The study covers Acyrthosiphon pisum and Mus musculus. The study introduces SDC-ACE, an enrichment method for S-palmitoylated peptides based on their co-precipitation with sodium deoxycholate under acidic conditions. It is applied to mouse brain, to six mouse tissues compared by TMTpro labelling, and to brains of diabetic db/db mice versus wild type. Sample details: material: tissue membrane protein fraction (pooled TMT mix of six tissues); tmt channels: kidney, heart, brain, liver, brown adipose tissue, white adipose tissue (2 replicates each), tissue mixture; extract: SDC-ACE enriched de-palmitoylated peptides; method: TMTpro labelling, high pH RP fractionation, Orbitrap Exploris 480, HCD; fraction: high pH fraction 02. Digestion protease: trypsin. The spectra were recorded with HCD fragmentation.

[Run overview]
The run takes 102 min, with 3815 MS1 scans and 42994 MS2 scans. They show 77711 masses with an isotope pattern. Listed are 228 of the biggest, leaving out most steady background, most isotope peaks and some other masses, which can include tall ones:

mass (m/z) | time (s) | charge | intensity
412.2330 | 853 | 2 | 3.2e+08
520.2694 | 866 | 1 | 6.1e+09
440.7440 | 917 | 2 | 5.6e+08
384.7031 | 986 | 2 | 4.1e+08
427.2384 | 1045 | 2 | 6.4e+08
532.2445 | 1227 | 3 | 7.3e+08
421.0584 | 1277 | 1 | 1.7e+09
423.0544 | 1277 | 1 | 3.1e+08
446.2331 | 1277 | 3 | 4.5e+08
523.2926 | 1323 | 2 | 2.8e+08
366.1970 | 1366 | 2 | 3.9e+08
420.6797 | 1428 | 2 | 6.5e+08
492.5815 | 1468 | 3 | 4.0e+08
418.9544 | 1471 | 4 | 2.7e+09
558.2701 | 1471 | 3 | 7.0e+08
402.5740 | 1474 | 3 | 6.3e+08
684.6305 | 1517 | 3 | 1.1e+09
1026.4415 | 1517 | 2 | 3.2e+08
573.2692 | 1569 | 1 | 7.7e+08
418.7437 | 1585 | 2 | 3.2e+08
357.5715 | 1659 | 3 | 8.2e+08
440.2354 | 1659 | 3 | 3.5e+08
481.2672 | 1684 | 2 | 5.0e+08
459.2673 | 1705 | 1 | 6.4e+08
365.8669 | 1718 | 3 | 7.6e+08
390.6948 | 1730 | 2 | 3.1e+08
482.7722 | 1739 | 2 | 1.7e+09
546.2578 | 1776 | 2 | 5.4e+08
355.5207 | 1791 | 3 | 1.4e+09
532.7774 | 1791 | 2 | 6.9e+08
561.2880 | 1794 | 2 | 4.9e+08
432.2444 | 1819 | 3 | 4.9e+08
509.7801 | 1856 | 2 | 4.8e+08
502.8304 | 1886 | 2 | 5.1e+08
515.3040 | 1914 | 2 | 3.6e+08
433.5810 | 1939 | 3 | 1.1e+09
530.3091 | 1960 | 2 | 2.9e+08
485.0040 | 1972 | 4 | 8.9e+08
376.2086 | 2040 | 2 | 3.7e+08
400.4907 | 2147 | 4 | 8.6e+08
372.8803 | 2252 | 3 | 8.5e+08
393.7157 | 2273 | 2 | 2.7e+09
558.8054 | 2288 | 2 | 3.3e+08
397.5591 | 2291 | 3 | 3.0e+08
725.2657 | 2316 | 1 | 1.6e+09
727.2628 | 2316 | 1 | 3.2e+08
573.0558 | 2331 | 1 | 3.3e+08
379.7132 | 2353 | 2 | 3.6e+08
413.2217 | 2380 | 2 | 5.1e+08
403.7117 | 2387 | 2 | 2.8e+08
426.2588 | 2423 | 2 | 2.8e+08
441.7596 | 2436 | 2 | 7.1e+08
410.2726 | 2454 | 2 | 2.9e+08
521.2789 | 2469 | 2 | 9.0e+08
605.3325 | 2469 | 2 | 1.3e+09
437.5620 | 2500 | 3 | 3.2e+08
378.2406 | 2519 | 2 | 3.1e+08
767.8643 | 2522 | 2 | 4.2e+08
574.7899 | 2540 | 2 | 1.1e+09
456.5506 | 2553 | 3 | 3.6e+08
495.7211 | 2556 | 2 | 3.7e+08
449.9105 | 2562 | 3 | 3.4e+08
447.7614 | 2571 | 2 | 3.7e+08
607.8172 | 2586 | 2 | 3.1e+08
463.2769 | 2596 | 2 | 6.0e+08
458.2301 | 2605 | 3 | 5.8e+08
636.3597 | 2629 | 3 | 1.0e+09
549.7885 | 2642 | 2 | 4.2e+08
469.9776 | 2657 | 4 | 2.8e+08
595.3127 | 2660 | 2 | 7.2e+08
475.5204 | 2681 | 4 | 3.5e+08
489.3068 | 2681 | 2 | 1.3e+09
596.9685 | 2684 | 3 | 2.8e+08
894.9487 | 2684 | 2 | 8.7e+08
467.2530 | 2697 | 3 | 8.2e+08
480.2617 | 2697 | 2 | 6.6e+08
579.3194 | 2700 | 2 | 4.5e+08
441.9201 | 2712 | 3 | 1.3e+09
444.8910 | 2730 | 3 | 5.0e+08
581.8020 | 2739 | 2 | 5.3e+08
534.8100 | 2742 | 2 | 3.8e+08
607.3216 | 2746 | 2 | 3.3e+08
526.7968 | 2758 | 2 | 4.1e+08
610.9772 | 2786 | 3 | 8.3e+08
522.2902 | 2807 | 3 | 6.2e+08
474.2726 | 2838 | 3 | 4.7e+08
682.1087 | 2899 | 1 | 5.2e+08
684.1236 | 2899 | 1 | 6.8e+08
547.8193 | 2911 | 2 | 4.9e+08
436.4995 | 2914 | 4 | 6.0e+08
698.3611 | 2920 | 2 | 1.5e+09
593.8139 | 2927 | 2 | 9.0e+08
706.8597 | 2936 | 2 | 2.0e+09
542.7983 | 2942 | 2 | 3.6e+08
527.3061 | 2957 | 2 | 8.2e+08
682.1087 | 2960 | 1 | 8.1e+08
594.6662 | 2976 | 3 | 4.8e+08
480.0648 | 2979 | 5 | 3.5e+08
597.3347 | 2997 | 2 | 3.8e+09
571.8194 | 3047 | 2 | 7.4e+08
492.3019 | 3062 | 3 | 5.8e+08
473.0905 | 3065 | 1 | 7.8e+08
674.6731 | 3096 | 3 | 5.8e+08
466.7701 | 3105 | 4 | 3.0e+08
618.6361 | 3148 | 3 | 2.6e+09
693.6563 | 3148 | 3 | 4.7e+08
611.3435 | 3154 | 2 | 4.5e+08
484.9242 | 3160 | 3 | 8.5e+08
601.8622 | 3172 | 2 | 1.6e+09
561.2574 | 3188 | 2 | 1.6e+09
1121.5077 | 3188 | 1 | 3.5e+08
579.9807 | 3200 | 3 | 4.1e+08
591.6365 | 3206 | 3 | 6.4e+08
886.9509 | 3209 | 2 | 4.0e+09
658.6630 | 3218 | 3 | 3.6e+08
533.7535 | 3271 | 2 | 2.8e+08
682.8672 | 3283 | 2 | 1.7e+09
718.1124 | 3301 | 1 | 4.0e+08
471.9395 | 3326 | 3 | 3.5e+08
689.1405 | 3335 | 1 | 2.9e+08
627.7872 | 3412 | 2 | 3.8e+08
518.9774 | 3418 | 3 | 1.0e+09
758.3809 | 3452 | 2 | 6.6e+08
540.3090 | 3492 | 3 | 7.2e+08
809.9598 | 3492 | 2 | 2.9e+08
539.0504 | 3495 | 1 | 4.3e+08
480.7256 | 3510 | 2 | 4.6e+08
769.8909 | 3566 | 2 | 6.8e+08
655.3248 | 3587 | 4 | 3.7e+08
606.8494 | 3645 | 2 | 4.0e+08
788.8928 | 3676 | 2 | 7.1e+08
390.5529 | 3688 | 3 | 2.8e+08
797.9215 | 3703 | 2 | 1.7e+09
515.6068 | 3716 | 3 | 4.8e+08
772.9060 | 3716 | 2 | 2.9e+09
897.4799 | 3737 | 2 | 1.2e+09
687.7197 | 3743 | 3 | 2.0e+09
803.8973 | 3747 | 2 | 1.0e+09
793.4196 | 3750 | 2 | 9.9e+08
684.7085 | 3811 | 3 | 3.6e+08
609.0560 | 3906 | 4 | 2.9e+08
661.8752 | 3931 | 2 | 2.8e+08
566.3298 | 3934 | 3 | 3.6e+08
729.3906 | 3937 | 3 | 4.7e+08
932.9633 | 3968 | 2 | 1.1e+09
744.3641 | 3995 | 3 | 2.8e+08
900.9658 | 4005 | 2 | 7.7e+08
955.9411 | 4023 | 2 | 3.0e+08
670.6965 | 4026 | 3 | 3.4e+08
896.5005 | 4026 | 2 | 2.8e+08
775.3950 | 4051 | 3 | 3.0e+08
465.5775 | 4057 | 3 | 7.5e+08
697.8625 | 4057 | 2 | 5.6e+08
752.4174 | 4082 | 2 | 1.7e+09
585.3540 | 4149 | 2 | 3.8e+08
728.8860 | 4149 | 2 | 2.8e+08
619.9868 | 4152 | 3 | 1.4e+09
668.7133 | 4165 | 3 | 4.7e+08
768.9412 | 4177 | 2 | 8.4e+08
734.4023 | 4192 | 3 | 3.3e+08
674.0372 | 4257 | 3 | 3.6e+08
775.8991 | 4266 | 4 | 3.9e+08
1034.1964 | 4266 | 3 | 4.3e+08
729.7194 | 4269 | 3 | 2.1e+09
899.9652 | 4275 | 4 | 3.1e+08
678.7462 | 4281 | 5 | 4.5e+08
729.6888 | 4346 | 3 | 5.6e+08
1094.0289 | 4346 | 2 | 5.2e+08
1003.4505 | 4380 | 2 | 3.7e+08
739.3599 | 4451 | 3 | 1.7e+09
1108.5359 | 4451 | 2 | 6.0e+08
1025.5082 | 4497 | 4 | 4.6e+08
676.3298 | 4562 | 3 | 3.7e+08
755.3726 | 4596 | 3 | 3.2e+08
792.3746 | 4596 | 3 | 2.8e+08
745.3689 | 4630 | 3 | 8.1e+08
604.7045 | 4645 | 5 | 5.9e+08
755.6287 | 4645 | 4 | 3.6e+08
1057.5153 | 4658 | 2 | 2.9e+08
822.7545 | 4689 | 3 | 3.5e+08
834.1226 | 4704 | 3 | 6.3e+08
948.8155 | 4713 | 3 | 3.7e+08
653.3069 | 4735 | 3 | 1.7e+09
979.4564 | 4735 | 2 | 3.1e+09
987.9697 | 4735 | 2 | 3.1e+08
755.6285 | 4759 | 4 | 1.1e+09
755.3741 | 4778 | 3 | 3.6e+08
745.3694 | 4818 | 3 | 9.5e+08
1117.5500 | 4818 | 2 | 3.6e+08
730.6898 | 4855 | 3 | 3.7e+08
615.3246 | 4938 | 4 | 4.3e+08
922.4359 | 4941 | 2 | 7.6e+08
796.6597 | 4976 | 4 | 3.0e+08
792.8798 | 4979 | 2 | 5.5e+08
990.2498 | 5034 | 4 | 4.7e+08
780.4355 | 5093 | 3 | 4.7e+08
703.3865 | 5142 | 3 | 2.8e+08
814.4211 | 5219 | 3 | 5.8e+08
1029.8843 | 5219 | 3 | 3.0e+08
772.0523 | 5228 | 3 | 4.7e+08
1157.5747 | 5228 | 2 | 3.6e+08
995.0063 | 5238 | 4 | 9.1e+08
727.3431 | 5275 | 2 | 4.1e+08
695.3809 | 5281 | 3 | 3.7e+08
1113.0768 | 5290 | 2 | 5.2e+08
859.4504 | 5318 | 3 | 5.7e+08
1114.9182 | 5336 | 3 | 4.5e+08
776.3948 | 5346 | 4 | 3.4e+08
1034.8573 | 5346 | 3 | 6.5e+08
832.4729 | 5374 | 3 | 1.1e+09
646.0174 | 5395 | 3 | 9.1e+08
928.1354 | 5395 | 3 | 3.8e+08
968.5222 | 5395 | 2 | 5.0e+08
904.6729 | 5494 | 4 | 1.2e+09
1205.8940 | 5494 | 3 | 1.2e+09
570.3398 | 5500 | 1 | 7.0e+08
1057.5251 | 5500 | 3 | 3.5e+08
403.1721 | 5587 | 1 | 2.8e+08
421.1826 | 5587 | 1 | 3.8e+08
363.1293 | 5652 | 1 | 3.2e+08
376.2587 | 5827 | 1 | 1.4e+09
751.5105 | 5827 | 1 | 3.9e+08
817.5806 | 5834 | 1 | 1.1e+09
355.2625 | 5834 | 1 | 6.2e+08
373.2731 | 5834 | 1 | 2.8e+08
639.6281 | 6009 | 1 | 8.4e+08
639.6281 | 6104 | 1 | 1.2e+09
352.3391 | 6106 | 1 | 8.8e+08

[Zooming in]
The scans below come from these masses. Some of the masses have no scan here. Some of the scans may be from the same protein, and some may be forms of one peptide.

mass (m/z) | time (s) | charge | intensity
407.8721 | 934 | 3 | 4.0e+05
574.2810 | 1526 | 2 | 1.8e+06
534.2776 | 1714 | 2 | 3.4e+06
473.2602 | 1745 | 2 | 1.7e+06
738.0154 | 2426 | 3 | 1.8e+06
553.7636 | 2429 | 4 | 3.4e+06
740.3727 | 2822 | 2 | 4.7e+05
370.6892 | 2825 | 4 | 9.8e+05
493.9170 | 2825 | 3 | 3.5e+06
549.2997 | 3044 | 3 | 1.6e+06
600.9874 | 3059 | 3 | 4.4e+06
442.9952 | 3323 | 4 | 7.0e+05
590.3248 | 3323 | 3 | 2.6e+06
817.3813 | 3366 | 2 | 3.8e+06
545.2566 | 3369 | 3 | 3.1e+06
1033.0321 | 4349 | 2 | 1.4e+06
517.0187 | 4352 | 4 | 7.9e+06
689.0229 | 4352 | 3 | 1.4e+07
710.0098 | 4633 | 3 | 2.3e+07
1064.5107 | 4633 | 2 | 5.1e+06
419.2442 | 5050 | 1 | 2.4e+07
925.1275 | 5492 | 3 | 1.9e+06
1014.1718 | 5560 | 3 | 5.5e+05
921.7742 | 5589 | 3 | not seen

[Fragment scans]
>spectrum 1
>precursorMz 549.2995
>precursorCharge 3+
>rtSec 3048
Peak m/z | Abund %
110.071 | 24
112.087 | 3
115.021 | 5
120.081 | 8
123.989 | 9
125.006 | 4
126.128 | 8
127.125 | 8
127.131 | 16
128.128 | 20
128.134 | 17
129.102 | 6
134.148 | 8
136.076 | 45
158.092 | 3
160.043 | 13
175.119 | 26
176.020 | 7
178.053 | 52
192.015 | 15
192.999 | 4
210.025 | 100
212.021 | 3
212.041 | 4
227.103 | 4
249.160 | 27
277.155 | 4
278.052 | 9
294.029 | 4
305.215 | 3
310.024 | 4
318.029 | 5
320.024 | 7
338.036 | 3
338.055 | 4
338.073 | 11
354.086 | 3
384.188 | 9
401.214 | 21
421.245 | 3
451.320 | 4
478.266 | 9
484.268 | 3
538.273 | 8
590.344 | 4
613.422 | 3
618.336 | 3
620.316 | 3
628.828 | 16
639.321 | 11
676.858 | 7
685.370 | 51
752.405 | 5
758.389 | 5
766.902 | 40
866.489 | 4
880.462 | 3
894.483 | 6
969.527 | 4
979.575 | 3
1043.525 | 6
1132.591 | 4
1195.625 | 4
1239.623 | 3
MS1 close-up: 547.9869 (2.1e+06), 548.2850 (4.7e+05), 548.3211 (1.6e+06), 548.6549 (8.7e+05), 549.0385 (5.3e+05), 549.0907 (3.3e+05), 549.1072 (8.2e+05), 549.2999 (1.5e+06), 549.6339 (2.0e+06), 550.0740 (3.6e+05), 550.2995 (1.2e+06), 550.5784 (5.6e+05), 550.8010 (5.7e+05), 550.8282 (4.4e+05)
Peptide call: LYLGRYQITHPER
Reliability: 0.99
Peak labels:
110.071	immonium H
112.087	immonium R-NH3
136.076	immonium Y
158.092	y1-NH3
175.119	y1
227.103	int PE
249.160	a2
277.155	b2
384.188	y3-NH3
401.214	y3
538.273	y4
620.316	y10-NH3++
628.828	y10++
639.321	y5
676.858	y11-NH3++
685.370	y11++
752.405	y6
758.389	y12-NH3++
766.902	y12++
866.489	a7
880.462	y7
894.483	b7
1043.525	y8
1239.623	y10-NH3

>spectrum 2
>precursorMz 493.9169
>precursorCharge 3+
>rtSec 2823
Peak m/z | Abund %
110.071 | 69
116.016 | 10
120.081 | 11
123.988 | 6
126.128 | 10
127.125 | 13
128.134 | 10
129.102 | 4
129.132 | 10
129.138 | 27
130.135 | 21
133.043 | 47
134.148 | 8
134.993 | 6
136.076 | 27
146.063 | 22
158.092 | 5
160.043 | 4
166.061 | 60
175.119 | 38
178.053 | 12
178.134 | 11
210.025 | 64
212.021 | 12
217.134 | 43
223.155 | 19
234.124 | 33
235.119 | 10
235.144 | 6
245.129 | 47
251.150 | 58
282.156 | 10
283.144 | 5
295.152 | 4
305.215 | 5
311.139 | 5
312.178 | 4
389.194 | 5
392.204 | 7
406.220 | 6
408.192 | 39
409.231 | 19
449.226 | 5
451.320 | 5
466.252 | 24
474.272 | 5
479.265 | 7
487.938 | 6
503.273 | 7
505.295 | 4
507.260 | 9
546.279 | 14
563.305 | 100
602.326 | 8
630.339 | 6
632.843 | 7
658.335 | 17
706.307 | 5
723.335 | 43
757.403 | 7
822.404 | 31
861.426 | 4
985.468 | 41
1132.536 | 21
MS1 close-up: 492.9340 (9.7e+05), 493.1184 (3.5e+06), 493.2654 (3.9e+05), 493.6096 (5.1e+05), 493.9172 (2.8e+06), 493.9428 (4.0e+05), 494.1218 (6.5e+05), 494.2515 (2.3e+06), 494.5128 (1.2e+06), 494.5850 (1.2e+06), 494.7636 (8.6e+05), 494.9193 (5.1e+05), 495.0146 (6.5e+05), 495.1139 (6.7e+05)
Peptide call: IHPFYVC[+57.0215]PGPHR
Reliability: 0.99
Peak labels:
110.071	immonium H
120.081	immonium F
133.043	immonium C(cam)
136.076	immonium Y
158.092	y1-NH3
175.119	y1
217.134	int PF-CO
223.155	a2
235.119	int HP
245.129	int PF
251.150	b2
282.156	y5++
283.144	int FY-CO
295.152	y2-NH3
311.139	int FY
312.178	y2
389.194	int PGPH
392.204	y3-NH3
408.192	int PFY
409.231	y3
449.226	y4-NH3
466.252	y4
507.260	int PFYV
546.279	y5-NH3
563.305	y5
630.339	a5
658.335	b5
706.307	y6-NH3
723.335	y6
757.403	b6
822.404	y7
985.468	y8
1132.536	y9

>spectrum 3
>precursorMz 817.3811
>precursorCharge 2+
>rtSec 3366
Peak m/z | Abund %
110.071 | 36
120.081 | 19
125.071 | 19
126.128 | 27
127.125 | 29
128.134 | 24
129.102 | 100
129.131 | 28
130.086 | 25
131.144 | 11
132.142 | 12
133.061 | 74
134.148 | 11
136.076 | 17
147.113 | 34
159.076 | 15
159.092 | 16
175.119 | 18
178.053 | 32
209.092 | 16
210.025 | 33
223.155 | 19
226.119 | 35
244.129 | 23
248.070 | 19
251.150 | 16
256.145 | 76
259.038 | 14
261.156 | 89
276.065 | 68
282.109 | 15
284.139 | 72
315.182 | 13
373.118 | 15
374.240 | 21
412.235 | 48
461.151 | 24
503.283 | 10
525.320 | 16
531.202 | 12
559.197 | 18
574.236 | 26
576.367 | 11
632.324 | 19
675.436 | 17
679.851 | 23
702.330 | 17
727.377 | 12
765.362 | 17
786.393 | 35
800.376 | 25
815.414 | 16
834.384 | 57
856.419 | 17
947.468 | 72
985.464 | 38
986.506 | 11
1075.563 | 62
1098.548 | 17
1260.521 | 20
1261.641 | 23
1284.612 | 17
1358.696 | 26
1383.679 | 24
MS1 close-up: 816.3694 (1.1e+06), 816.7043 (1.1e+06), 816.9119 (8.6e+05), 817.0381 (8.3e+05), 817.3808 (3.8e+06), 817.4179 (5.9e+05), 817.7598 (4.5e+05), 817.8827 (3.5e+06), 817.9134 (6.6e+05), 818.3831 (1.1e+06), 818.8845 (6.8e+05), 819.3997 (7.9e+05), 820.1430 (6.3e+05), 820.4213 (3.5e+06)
Peptide call: DC[+57.0215]PWKISDEEINK
Reliability: 0.99
Peak labels:
129.102	y1-H2O
130.086	y1-NH3
147.113	y1
159.092	immonium W
244.129	y2-NH3
248.070	a2
261.156	y2
276.065	b2
373.118	b3
374.240	y3
412.235	int PWK
461.151	int SDEE
503.283	y4
525.320	int PWKI
531.202	a4
559.197	b4
632.324	y5
679.851	y11++
727.377	int PWKISD
800.376	b6
834.384	y7
947.468	y8
1075.563	y9
1260.521	b10
1261.641	y10
1358.696	y11

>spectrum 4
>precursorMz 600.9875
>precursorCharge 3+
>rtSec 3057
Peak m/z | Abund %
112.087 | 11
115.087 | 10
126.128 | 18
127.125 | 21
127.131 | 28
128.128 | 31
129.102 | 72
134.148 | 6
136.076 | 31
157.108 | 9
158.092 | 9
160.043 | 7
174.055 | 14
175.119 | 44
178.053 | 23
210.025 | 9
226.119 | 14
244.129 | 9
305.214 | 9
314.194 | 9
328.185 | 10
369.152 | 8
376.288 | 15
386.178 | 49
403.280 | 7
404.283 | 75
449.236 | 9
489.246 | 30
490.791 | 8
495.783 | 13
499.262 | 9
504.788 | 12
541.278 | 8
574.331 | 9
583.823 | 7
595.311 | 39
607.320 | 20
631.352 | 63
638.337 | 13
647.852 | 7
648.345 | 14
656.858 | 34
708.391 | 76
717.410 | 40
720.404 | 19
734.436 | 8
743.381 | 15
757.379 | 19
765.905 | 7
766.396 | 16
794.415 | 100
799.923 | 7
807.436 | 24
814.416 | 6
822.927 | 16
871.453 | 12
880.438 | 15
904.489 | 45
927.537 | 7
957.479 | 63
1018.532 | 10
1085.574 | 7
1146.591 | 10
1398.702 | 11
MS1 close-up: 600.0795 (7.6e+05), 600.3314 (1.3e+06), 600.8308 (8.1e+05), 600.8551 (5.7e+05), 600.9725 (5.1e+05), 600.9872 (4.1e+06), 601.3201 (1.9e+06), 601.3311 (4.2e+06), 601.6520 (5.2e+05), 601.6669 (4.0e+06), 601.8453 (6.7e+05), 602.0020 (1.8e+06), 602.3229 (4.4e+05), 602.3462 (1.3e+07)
Peptide call: RNDLRQNPSITW[+31.9898]IR
Reliability: 0.90
Peak labels:
112.087	immonium R-NH3
157.108	y1-H2O
158.092	y1-NH3
175.119	y1
328.185	b5++
369.152	b3-NH3
386.178	b3
449.236	b7++
489.246	y3-NH3
499.262	b4
541.278	b9++
595.311	precursor-NH3+++
607.320	y4
638.337	b5-NH3
648.345	b11++
708.391	y11++
720.404	y5
757.379	b12++
765.905	y12++
766.396	b6-NH3
807.436	y6
814.416	y13-NH3++
822.927	y13++
880.438	b7-NH3
904.489	y7
1018.532	y8
1146.591	y9

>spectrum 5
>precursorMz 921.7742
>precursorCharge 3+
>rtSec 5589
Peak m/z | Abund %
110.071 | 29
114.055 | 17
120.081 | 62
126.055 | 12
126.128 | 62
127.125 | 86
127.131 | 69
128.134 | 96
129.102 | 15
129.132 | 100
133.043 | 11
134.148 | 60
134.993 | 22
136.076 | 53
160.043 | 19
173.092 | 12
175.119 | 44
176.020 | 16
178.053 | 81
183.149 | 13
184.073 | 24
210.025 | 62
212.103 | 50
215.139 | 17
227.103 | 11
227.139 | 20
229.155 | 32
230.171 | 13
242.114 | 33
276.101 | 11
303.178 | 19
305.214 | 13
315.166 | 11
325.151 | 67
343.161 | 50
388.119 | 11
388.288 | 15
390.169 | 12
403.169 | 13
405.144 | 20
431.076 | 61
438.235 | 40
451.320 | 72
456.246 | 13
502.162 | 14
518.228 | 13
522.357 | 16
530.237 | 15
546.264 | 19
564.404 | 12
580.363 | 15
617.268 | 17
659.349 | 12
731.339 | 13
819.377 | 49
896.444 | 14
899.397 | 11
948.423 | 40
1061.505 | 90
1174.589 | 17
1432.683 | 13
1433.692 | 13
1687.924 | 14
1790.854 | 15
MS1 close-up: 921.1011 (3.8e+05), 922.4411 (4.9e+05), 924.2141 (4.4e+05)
Peptide call: [+42.0106]-AQTLQM[+15.9949]EIPNFGNSILEC[+57.0215]LNEQR
Reliability: 0.99
Peak labels:
114.055	b1
120.081	immonium F
133.043	immonium C(cam)
175.119	y1
242.114	b2
303.178	y2
315.166	a3
325.151	b3-H2O
343.161	b3
390.169	int M[+15.9949]EI
405.144	int QM[+15.9949]E
438.235	b4-H2O
456.246	b4
518.228	int LQM[+15.9949]E
530.237	int PNFGN
546.264	y4
617.268	int PNFGNS
659.349	y5
731.339	b6
819.377	y6
948.423	y7
1061.505	y8
1174.589	y9
1432.683	y12
1433.692	y12 iso1
1790.854	y15

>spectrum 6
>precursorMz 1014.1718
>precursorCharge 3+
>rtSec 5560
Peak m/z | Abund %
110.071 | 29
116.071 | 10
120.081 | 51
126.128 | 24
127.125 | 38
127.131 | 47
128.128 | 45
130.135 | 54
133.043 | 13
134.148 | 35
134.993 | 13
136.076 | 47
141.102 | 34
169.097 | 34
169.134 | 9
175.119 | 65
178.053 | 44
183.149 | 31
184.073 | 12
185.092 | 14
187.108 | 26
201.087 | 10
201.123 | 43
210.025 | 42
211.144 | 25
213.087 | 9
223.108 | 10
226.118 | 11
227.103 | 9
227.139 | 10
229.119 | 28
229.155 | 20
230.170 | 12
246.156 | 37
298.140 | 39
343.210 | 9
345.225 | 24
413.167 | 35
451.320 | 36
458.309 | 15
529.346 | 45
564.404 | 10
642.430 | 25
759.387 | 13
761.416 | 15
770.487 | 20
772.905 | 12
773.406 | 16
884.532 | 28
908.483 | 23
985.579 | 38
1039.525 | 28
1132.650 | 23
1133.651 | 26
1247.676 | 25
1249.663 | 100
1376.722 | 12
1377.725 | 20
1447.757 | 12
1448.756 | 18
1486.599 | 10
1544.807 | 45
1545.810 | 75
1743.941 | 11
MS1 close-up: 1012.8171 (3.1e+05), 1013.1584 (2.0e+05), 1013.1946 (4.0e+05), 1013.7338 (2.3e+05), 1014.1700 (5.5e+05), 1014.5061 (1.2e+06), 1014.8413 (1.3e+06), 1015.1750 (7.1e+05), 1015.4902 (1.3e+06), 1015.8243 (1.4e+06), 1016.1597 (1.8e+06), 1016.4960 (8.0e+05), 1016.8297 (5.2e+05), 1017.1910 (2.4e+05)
Peptide call: DLSTTQLC[+57.0215]SYLDVPAEDFTNQIALVAR
Reliability: 0.99
Peak labels:
120.081	immonium F
133.043	immonium C(cam)
136.076	immonium Y
175.119	y1
201.123	a2
229.119	b2
246.156	y2
298.140	b3-H2O
345.225	y3
413.167	int PAED
458.309	y4
529.346	y5
642.430	y6
759.387	b7
770.487	y7
772.905	y14++
773.406	y14++ iso1
884.532	y8
985.579	y9
1132.650	y10
1133.651	y10 iso1
1247.676	y11
1376.722	y12
1377.725	y12 iso1
1447.757	y13
1448.756	y13 iso1
1544.807	y14
1545.810	y14 iso1

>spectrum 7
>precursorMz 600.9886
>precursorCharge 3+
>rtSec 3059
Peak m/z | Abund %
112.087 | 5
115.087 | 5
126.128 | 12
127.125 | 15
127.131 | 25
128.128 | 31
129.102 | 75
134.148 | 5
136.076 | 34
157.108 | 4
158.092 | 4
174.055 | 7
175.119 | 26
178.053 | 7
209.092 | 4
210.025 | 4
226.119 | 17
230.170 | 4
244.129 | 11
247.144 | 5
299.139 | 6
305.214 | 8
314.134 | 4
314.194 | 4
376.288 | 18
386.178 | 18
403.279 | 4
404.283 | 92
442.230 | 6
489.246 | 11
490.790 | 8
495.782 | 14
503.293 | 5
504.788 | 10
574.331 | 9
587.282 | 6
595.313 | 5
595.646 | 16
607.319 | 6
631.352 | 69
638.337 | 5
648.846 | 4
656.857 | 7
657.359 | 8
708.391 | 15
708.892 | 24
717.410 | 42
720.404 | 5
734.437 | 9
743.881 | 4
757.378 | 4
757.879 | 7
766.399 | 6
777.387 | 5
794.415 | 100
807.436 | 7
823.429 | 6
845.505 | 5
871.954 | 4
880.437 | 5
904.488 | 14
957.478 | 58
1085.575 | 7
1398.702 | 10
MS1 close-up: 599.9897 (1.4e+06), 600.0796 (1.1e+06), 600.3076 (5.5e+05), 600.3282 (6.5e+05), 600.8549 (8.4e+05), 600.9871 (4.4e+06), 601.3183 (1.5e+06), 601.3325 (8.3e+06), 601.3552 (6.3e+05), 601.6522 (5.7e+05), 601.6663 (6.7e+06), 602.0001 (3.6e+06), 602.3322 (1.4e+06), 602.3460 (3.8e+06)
Peptide call: RNDLRQNPSITW[+31.9898]IR
Reliability: 0.40
Close rivals: another sequence or form 0.60
Peak labels:
112.087	immonium R-NH3
157.108	y1-H2O
158.092	y1-NH3
175.119	y1
386.178	b3
489.246	y3-NH3
595.313	precursor-NH3+++
607.319	y4
638.337	b5-NH3
708.391	y11++
708.892	y11++ iso1
720.404	y5
757.378	b12++
757.879	b12++ iso1
766.399	b6-NH3
807.436	y6
880.437	b7-NH3
904.488	y7

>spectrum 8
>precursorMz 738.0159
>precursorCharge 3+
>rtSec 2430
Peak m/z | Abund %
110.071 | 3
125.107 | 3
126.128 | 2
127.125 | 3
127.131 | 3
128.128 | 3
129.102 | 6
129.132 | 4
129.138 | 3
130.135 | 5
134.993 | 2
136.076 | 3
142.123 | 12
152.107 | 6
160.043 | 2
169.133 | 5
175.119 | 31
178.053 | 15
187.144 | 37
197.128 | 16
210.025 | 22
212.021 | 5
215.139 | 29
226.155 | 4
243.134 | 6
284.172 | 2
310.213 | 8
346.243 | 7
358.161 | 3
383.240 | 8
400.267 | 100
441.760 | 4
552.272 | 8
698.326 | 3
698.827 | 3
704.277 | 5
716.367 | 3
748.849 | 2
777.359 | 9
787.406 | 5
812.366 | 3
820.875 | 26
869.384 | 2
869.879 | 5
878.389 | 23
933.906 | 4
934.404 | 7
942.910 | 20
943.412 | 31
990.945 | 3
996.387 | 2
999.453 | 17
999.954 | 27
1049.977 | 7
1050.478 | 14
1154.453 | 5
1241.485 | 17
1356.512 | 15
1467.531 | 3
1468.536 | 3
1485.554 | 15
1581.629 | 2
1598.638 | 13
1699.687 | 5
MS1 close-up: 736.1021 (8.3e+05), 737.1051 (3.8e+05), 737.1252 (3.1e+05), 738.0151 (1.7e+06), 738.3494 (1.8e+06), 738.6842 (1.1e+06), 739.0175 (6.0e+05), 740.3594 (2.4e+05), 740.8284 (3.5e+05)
Peptide call: LTLEDSGTYEC[+57.0215]RASNDPKR
Reliability: 0.99
Peak labels:
136.076	immonium Y
175.119	y1
187.144	a2
197.128	b2-H2O
215.139	b2
226.155	int PK
243.134	int LE
310.213	b3-H2O
358.161	int LED
383.240	y3-NH3
400.267	y3
552.272	y9++
698.326	y11++
698.827	y11++ iso1
716.367	y6
777.359	y13++
787.406	y7
812.366	y14-NH3++
820.875	y14++
869.384	y15-H2O++
869.879	y15-NH3++
878.389	y15++
933.906	y16-H2O++
934.404	y16-NH3++
942.910	y16++
943.412	y16++ iso1
990.945	y17-NH3++
999.453	y17++
999.954	y17++ iso1
1049.977	y18++
1050.478	y18++ iso1

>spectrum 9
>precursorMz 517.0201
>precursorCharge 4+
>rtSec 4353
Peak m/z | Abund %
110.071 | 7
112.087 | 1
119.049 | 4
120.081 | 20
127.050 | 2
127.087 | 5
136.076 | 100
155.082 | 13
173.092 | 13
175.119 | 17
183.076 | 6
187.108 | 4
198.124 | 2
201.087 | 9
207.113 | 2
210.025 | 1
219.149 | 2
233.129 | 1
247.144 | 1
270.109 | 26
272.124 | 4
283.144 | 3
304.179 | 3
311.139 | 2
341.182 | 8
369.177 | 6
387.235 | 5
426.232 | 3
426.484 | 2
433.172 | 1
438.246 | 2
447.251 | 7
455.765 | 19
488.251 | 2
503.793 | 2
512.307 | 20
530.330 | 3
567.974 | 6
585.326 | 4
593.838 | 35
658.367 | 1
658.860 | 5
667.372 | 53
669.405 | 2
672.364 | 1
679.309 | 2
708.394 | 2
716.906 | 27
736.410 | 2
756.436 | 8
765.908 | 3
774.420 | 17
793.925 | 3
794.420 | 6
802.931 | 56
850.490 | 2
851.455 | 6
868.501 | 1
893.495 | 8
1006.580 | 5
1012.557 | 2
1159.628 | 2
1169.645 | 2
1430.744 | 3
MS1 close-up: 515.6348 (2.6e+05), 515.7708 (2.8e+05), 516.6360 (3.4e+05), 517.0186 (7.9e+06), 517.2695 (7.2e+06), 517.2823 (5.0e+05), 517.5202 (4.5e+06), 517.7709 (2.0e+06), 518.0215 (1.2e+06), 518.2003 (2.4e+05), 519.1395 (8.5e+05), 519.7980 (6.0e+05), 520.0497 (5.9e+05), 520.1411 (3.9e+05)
Peptide call: EAYPGDVFYLHSRLLER
Reliability: 0.99
Peak labels:
110.071	immonium H
112.087	immonium R-NH3
120.081	immonium F
127.087	int PG-CO
136.076	immonium Y
155.082	int PG
173.092	a2
175.119	y1
183.076	b2-H2O
201.087	b2
219.149	int VF-CO
247.144	int VF
270.109	int PGD
272.124	int GDV
283.144	int FY-CO
304.179	y7+++
311.139	int FY
369.177	int PGDV
387.235	y6++
426.232	y14++++
426.484	y14++++ iso1
433.172	int YPGD
447.251	y7-NH3++
455.765	y7++
503.793	y8-NH3++
512.307	y8++
530.330	y4
567.974	y14+++
585.326	y9-NH3++
593.838	y9++
658.367	y10-H2O++
658.860	y10-NH3++
667.372	y10++
669.405	y5-NH3
679.309	int PGDVFY
708.394	y11-NH3++
716.906	y11++
756.436	y6-NH3
765.908	y12-NH3++
774.420	y12++
793.925	y13-H2O++
794.420	y13-NH3++
802.931	y13++
851.455	y14++
893.495	y7-NH3
1006.580	y8-NH3
1169.645	y9-NH3

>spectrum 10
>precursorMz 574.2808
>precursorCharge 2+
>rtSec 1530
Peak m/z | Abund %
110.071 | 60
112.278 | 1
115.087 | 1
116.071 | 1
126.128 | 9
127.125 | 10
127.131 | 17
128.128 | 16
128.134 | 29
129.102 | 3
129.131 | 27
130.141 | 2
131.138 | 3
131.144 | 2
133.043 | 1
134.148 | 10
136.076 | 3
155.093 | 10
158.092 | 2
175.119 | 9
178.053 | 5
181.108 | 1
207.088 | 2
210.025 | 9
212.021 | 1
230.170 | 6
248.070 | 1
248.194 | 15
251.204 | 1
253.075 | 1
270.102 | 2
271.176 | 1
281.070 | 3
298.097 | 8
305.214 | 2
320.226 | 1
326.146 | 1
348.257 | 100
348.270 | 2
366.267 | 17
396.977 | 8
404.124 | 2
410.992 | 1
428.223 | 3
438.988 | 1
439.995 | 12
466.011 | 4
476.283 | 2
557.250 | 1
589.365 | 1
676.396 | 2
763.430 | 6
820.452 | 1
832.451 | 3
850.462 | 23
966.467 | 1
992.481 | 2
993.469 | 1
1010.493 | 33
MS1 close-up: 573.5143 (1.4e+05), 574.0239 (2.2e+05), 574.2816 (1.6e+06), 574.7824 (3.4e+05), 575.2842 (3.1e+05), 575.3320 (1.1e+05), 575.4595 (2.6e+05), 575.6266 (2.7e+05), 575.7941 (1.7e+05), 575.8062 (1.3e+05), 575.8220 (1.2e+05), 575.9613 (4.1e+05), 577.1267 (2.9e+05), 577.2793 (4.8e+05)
Peptide call: HC[+57.0215]SSSISTIR
Reliability: 0.99
Peak labels:
110.071	immonium H
133.043	immonium C(cam)
158.092	y1-NH3
175.119	y1
270.102	a2
271.176	y2-NH3
298.097	b2
476.283	y4
589.365	y5
676.396	y6
763.430	y7
832.451	y8-H2O
850.462	y8
992.481	y9-H2O
993.469	y9-NH3
1010.493	y9

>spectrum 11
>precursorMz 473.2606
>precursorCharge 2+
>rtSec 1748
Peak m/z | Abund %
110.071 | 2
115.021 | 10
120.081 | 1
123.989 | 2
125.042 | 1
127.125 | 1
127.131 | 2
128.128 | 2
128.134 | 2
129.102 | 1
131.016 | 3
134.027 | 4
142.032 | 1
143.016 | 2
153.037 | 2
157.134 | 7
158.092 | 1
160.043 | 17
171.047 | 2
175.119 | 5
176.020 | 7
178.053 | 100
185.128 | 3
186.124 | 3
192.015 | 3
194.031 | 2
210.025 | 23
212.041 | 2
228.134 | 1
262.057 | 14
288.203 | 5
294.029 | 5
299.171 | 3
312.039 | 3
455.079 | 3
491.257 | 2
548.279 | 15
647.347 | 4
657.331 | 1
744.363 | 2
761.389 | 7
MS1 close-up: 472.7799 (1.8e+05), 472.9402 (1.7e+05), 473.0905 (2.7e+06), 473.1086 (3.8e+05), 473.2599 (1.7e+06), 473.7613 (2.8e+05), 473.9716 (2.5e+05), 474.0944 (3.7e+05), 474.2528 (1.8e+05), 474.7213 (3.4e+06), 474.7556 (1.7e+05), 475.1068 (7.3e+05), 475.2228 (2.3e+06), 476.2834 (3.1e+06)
Peptide call: ALNVGGTSAR
Reliability: 0.99
Peak labels:
157.134	a2
158.092	y1-NH3
175.119	y1
185.128	b2
299.171	b3
491.257	y5
548.279	y6
647.347	y7
744.363	y8-NH3
761.389	y8

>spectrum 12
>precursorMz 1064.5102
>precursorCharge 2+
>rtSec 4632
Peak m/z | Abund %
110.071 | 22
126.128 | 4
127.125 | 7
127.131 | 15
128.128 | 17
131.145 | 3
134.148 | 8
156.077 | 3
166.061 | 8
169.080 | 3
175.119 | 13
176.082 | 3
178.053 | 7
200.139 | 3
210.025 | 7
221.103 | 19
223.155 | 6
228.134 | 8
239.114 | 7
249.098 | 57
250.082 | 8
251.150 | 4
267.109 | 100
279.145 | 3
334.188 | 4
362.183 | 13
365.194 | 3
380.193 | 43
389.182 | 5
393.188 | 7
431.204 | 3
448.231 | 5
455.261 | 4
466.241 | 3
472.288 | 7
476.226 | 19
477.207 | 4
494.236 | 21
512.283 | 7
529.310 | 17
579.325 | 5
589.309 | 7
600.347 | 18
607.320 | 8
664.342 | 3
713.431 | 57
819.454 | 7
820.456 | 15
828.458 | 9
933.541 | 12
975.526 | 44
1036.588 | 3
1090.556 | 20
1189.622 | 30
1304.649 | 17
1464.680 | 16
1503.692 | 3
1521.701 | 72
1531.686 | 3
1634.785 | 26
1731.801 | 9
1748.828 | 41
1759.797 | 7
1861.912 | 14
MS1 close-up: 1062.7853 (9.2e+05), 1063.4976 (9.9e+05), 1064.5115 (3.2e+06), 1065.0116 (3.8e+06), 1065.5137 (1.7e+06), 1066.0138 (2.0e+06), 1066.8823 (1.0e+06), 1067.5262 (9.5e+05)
Peptide call: EHINLGC[+57.0215]DVDFDIAGPSIR
Reliability: 0.99
Peak labels:
110.071	immonium H
175.119	y1
200.139	int IN-CO
223.155	int HI-CO
228.134	int IN
239.114	a2
249.098	b2-H2O
251.150	int HI
267.109	b2
362.183	b3-H2O
365.194	int HIN
380.193	b3
455.261	y4-NH3
466.241	a4
472.288	y4
476.226	b4-H2O
477.207	b4-NH3
494.236	b4
512.283	y5-NH3
529.310	y5
579.325	a5
589.309	b5-H2O
600.347	y6
607.320	b5
664.342	b6
713.431	y7
828.458	y8
975.526	y9
1090.556	y10
1189.622	y11
1304.649	y12
1464.680	y13
1503.692	y14-H2O
1521.701	y14
1634.785	y15
1731.801	y16-NH3
1748.828	y16
1861.912	y17

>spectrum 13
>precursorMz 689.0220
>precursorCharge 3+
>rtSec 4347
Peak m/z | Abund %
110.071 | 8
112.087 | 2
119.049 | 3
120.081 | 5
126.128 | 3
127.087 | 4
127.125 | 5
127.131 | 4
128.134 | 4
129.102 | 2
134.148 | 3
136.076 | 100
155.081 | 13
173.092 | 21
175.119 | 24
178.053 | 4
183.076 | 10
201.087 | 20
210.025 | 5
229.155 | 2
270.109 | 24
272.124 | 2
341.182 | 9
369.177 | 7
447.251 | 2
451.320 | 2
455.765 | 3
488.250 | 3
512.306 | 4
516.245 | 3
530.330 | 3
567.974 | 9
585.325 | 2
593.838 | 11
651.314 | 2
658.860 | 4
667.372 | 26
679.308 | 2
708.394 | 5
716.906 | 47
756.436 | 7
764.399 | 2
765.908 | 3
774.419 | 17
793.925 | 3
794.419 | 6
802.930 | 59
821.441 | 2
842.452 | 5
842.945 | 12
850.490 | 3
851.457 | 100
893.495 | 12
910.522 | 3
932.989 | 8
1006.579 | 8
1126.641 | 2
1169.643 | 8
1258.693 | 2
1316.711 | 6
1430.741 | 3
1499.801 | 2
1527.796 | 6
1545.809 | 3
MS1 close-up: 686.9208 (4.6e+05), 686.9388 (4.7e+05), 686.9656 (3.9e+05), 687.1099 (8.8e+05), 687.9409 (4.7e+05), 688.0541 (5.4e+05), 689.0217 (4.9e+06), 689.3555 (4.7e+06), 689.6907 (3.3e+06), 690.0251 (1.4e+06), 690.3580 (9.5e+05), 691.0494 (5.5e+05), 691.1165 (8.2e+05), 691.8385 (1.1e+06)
The same neutral mass as scan 9, at another charge and at about the same time. Shared peaks include scan 9's y8++, y9++, y10++, y11++, y12++, y13++, y14++ and y14+++.
Peptide call: EAYPGDVFYLHSRLLER
Reliability: 0.99
Peak labels:
110.071	immonium H
112.087	immonium R-NH3
120.081	immonium F
127.087	int PG-CO
136.076	immonium Y
155.081	int PG
173.092	a2
175.119	y1
183.076	b2-H2O
201.087	b2
270.109	int PGD
272.124	int GDV
369.177	int PGDV
447.251	y7-NH3++
455.765	y7++
512.306	y8++
516.245	int PGDVF
530.330	y4
567.974	y14+++
585.325	y9-NH3++
593.838	y9++
658.860	y10-NH3++
667.372	y10++
679.308	int PGDVFY
708.394	y11-NH3++
716.906	y11++
756.436	y6-NH3
765.908	y12-NH3++
774.419	y12++
793.925	y13-H2O++
794.419	y13-NH3++
802.930	y13++
842.452	y14-H2O++
842.945	y14-NH3++
851.457	y14++
893.495	y7-NH3
910.522	y7
932.989	y15++
1006.579	y8-NH3
1169.643	y9-NH3
1316.711	y10-NH3

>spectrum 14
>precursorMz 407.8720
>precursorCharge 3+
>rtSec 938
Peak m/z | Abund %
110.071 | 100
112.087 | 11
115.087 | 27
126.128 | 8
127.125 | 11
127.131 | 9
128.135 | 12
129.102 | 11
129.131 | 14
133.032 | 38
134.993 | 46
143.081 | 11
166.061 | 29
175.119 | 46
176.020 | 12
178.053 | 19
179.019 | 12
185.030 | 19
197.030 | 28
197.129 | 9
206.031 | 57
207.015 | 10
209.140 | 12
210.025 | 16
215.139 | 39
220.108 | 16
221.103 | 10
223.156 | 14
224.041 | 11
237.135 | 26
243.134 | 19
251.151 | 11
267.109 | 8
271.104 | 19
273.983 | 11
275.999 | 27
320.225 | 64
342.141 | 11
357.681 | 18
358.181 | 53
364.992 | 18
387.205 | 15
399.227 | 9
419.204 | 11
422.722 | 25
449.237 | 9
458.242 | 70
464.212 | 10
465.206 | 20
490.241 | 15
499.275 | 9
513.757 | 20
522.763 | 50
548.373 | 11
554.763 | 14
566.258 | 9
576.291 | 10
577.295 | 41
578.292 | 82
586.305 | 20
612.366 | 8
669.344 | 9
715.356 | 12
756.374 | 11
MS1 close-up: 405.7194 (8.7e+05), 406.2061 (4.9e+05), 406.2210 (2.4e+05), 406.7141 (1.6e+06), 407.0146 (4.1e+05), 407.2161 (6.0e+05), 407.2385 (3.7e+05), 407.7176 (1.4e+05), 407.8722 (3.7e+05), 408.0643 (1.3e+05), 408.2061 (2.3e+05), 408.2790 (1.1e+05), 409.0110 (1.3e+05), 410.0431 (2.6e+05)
Peptide call: IEAASM[+15.9949]SGAGRR
Reliability: 0.90
Peak labels:
112.087	immonium R-NH3
175.119	y1
215.139	a2
243.134	b2
387.205	y8-CH4SO++
419.204	y8++
458.242	y10-CH4SO++
490.241	y10++
499.275	y5-NH3
522.763	y11-CH4SO++
554.763	y11++
586.305	y6-NH3

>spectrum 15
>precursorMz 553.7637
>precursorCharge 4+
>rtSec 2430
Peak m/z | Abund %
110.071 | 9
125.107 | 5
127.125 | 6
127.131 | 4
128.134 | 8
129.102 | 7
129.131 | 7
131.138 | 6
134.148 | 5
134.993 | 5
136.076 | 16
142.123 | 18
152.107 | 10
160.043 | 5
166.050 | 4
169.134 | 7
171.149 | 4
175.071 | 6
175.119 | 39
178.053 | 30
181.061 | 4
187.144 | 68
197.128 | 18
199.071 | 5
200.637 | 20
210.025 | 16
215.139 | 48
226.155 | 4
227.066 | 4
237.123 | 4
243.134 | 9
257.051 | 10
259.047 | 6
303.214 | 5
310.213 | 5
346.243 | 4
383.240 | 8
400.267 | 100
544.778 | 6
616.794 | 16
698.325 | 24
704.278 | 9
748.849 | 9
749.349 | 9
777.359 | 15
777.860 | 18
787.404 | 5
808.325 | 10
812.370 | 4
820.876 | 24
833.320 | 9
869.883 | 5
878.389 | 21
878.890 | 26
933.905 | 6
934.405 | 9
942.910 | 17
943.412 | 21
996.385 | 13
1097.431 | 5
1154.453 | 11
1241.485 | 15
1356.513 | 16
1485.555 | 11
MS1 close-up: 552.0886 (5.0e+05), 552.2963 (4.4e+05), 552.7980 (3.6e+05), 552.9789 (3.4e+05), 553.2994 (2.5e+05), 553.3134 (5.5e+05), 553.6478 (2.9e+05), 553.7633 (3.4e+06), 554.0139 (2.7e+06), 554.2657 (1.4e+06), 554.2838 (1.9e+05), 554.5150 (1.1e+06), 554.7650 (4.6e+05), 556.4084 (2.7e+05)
Same neutral mass as scan 8, at another charge and at about the same time. Recurring here: that scan's y1, y3, y7, y11++, y13++, y14++, y15++ and y16++.
Peptide call: LTLEDSGTYEC[+57.0215]RASNDPKR
Reliability: 0.99
Peak labels:
136.076	immonium Y
175.119	y1
187.144	a2
197.128	b2-H2O
200.637	y3++
215.139	b2
226.155	int PK
243.134	int LE
303.214	y2
310.213	b3-H2O
383.240	y3-NH3
400.267	y3
616.794	y10++
698.325	y11++
777.359	y13++
777.860	y13++ iso1
787.404	y7
812.370	y14-NH3++
820.876	y14++
869.883	y15-NH3++
878.389	y15++
878.890	y15++ iso1
933.905	y16-H2O++
934.405	y16-NH3++
942.910	y16++
943.412	y16++ iso1

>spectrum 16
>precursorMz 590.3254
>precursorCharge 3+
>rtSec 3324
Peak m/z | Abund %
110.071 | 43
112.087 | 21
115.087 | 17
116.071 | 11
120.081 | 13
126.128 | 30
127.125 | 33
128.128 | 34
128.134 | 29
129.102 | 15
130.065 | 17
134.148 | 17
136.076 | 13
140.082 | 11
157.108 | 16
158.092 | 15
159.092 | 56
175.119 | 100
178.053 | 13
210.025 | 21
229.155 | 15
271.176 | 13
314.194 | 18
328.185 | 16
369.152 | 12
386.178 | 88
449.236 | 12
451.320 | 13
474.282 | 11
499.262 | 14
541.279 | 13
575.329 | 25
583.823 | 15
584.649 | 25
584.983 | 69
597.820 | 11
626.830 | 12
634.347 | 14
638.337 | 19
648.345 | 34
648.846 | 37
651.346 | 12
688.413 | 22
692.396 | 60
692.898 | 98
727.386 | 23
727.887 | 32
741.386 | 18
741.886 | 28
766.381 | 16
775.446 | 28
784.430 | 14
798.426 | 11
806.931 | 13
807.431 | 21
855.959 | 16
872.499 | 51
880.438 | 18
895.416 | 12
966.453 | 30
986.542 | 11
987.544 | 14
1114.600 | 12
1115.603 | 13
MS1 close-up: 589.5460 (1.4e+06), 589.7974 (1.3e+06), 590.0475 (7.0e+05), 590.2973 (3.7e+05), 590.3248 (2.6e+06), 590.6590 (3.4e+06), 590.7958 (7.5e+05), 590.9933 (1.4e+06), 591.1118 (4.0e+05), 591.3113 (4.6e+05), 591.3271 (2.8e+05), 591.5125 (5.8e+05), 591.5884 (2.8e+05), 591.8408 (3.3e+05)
Compared with scan 4, the neutral mass is about 31.99 Da lighter. Shared peaks include scan 4's b3, b4, b5++, b7++, b9++, b11++ and y1. Shifted by that mass, divided by the ion's charge: that scan's b12++ to 741.386, y4 to 575.329, y5 to 688.413, y6 to 775.446, y7 to 872.499.
Peptide call: RNDLRQNPSITWIR
Reliability: 0.99
Peak labels:
112.087	immonium R-NH3
157.108	y1-H2O
158.092	y1-NH3
159.092	immonium W
175.119	y1
271.176	y2-NH3
328.185	b5++
369.152	b3-NH3
386.178	b3
449.236	b7++
474.282	y3
499.262	b4
541.279	b9++
575.329	y4
584.649	precursor-NH3+++
597.820	b10++
638.337	b5-NH3
648.345	b11++
648.846	b11++ iso1
688.413	y5
692.396	y11++
692.898	y11++ iso1
741.386	b12++
741.886	b12++ iso1
775.446	y6
806.931	y13++
807.431	y13++ iso1
872.499	y7
880.438	b7-NH3
986.542	y8
1114.600	y9
1115.603	y9 iso1

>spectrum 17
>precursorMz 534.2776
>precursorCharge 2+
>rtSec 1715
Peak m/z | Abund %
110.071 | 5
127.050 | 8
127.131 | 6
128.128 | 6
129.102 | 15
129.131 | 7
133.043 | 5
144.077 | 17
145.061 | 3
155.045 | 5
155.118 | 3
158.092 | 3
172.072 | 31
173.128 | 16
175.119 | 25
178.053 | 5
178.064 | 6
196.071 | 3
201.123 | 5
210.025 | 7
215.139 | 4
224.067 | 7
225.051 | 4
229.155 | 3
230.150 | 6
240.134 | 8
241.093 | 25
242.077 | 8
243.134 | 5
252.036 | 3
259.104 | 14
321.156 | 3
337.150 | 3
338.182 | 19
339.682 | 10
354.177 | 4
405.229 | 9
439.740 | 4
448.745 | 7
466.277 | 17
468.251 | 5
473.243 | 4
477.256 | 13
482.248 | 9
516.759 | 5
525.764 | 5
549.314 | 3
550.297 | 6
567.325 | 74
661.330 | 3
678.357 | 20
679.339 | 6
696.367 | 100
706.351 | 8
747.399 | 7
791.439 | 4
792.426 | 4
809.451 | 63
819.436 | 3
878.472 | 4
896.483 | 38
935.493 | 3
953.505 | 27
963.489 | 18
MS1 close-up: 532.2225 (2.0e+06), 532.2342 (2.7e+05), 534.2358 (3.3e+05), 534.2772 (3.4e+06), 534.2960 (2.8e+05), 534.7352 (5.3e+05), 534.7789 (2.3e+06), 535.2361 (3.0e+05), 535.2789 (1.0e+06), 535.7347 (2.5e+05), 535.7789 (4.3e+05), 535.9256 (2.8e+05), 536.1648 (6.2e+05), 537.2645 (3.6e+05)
Peptide call: NGSLETKYR
Reliability: 0.99
Peak labels:
127.050	int GS-H2O
144.077	a2
145.061	int GS
155.045	b2-NH3
158.092	y1-NH3
172.072	b2
173.128	int SL-CO
175.119	y1
201.123	int SL
215.139	int LE-CO
230.150	int TK
241.093	b3-H2O
242.077	b3-NH3
243.134	int LE
259.104	b3
321.156	y2-NH3
338.182	y2
339.682	y5-H2O++
354.177	b4-H2O
405.229	y6++
439.740	y7-H2O++
448.745	y7++
466.277	y3
468.251	y8-H2O++
477.256	y8++
525.764	precursor-NH3++
549.314	y4-H2O
550.297	y4-NH3
567.325	y4
678.357	y5-H2O
679.339	y5-NH3
696.367	y5
791.439	y6-H2O
792.426	y6-NH3
809.451	y6
878.472	y7-H2O
896.483	y7
935.493	y8-H2O
953.505	y8

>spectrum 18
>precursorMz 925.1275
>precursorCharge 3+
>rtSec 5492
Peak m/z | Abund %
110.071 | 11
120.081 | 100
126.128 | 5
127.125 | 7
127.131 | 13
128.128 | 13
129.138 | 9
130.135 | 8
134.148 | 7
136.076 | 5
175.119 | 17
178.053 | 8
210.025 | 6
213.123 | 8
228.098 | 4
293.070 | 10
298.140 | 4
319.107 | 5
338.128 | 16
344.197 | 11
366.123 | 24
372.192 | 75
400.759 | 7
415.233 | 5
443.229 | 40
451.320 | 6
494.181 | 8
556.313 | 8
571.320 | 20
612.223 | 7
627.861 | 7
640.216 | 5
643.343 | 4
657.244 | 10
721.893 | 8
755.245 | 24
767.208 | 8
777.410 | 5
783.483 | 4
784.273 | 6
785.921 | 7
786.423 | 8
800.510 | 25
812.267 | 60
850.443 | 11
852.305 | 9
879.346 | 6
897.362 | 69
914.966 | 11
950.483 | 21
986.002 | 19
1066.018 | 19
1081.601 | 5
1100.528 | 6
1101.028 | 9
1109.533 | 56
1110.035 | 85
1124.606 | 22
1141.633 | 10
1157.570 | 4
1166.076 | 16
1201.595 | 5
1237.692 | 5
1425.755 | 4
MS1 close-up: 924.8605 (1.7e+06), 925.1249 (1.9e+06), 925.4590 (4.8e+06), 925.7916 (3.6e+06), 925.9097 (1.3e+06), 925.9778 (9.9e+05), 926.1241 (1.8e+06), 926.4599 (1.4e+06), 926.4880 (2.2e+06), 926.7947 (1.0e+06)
Peptide call: [-17.0265]-QLFALSC[+57.0215]AAEEQGMLPEDLSGVIRR
Reliability: 0.99
Peak labels:
120.081	immonium F
175.119	y1
319.107	int SC[+57.0215]A
344.197	a3
372.192	b3
400.759	y7++
415.233	a4
443.229	b4
556.313	b5
571.320	y10++
627.861	y11++
643.343	b6
721.893	y13++
777.410	y14-NH3++
783.483	y7-NH3
785.921	y14++
786.423	y14++ iso1
800.510	y7
850.443	y15++
914.966	y16++
950.483	y17++
986.002	y18++
1066.018	y19++
1100.528	y20-H2O++
1101.028	y20-NH3++
1109.533	y20++
1110.035	y20++ iso1
1124.606	y10-NH3
1141.633	y10
1157.570	y21-NH3++
1166.076	y21++
1201.595	y22++
1237.692	y11-NH3
1425.755	y13-NH3

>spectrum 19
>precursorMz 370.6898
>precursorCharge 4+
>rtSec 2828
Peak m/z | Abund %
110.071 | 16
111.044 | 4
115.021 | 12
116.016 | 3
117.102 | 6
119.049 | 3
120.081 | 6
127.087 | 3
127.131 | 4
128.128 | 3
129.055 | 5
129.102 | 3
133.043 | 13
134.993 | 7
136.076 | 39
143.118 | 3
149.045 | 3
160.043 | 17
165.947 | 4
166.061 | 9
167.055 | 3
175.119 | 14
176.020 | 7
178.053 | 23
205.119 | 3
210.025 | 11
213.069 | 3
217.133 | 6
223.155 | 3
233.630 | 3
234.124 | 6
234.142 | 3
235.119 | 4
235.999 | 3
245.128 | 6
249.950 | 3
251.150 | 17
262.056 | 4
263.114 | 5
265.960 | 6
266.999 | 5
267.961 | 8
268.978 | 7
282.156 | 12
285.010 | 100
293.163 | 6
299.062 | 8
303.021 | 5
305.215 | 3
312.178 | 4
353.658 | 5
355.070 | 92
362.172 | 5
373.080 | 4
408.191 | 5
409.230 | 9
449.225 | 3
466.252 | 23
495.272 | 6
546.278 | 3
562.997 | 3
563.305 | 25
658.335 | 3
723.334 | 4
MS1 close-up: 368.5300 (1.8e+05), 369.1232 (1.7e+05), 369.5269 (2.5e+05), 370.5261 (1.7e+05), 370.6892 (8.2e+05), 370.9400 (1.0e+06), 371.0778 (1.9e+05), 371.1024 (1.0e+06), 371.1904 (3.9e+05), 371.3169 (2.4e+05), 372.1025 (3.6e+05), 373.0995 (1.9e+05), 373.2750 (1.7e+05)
The same neutral mass as scan 2, at another charge and at about the same time. Shared peaks include that scan's b5, y1, y2, y3, y4, y5, y5++ and y6.
Peptide call: IHPFYVC[+57.0215]PGPHR
Reliability: 0.99
Peak labels:
110.071	immonium H
120.081	immonium F
133.043	immonium C(cam)
136.076	immonium Y
175.119	y1
205.119	y3++
223.155	a2
233.630	y4++
251.150	b2
282.156	y5++
312.178	y2
353.658	y6-NH3++
362.172	y6++
408.191	int PFY
409.230	y3
449.225	y4-NH3
466.252	y4
495.272	b4
546.278	y5-NH3
563.305	y5
658.335	b5
723.334	y6

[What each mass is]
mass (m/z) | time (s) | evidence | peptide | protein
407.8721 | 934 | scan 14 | IEAASM[+15.9949]SGAGRR | Lrp1
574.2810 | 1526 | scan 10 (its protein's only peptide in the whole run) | HC[+57.0215]SSSISTIR | Dock7 (rests on one peptide)
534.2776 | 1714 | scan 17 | NGSLETKYR | Vdac1
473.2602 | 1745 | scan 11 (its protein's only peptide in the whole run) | ALNVGGTSAR | Fsd2 (rests on one peptide)
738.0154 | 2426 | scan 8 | LTLEDSGTYEC[+57.0215]RASNDPKR | Nptn
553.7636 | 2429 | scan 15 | LTLEDSGTYEC[+57.0215]RASNDPKR | Nptn
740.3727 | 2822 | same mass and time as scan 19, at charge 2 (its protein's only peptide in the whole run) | IHPFYVC[+57.0215]PGPHR | Brip1os (rests on one peptide)
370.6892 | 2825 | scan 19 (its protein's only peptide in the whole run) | IHPFYVC[+57.0215]PGPHR | Brip1os (rests on one peptide)
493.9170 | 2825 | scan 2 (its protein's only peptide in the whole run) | IHPFYVC[+57.0215]PGPHR | Brip1os (rests on one peptide)
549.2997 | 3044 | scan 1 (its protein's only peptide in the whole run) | LYLGRYQITHPER | Gmppa (rests on one peptide)
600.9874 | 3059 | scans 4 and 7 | RNDLRQNPSITW[+31.9898]IR | Nptn
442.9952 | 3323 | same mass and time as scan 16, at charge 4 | RNDLRQNPSITWIR | Nptn
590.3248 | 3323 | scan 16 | RNDLRQNPSITWIR | Nptn
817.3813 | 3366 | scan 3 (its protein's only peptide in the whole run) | DC[+57.0215]PWKISDEEINK | Slc12a3 (rests on one peptide)
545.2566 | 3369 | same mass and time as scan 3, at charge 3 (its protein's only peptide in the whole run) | DC[+57.0215]PWKISDEEINK | Slc12a3 (rests on one peptide)
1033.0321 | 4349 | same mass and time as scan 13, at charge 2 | EAYPGDVFYLHSRLLER | Atp5f1a
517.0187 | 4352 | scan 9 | EAYPGDVFYLHSRLLER | Atp5f1a
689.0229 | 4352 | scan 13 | EAYPGDVFYLHSRLLER | Atp5f1a
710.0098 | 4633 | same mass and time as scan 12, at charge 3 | EHINLGC[+57.0215]DVDFDIAGPSIR | Vdac1
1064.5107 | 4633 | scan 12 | EHINLGC[+57.0215]DVDFDIAGPSIR | Vdac1
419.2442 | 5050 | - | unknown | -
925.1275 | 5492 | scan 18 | [-17.0265]-QLFALSC[+57.0215]AAEEQGMLPEDLSGVIRR | Gnai2
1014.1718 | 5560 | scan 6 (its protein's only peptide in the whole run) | DLSTTQLC[+57.0215]SYLDVPAEDFTNQIALVAR | Sppl2b (rests on one peptide)
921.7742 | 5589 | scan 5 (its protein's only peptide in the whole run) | [+42.0106]-AQTLQM[+15.9949]EIPNFGNSILEC[+57.0215]LNEQR | Nacc1 (rests on one peptide)

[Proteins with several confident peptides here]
- Scans 4, 8, 15 and 16: 2 peptides of Neuroplastin (Nptn, P97300). These scans cover residues 106-137 of its 397 residues. Scan 7 may belong here too.
- Scans 12 and 17: 2 peptides of Non-selective voltage-gated ion channel VDAC1 (Vdac1, Q60932). These scans cover residues 68-76 and 134-152 of its 296 residues.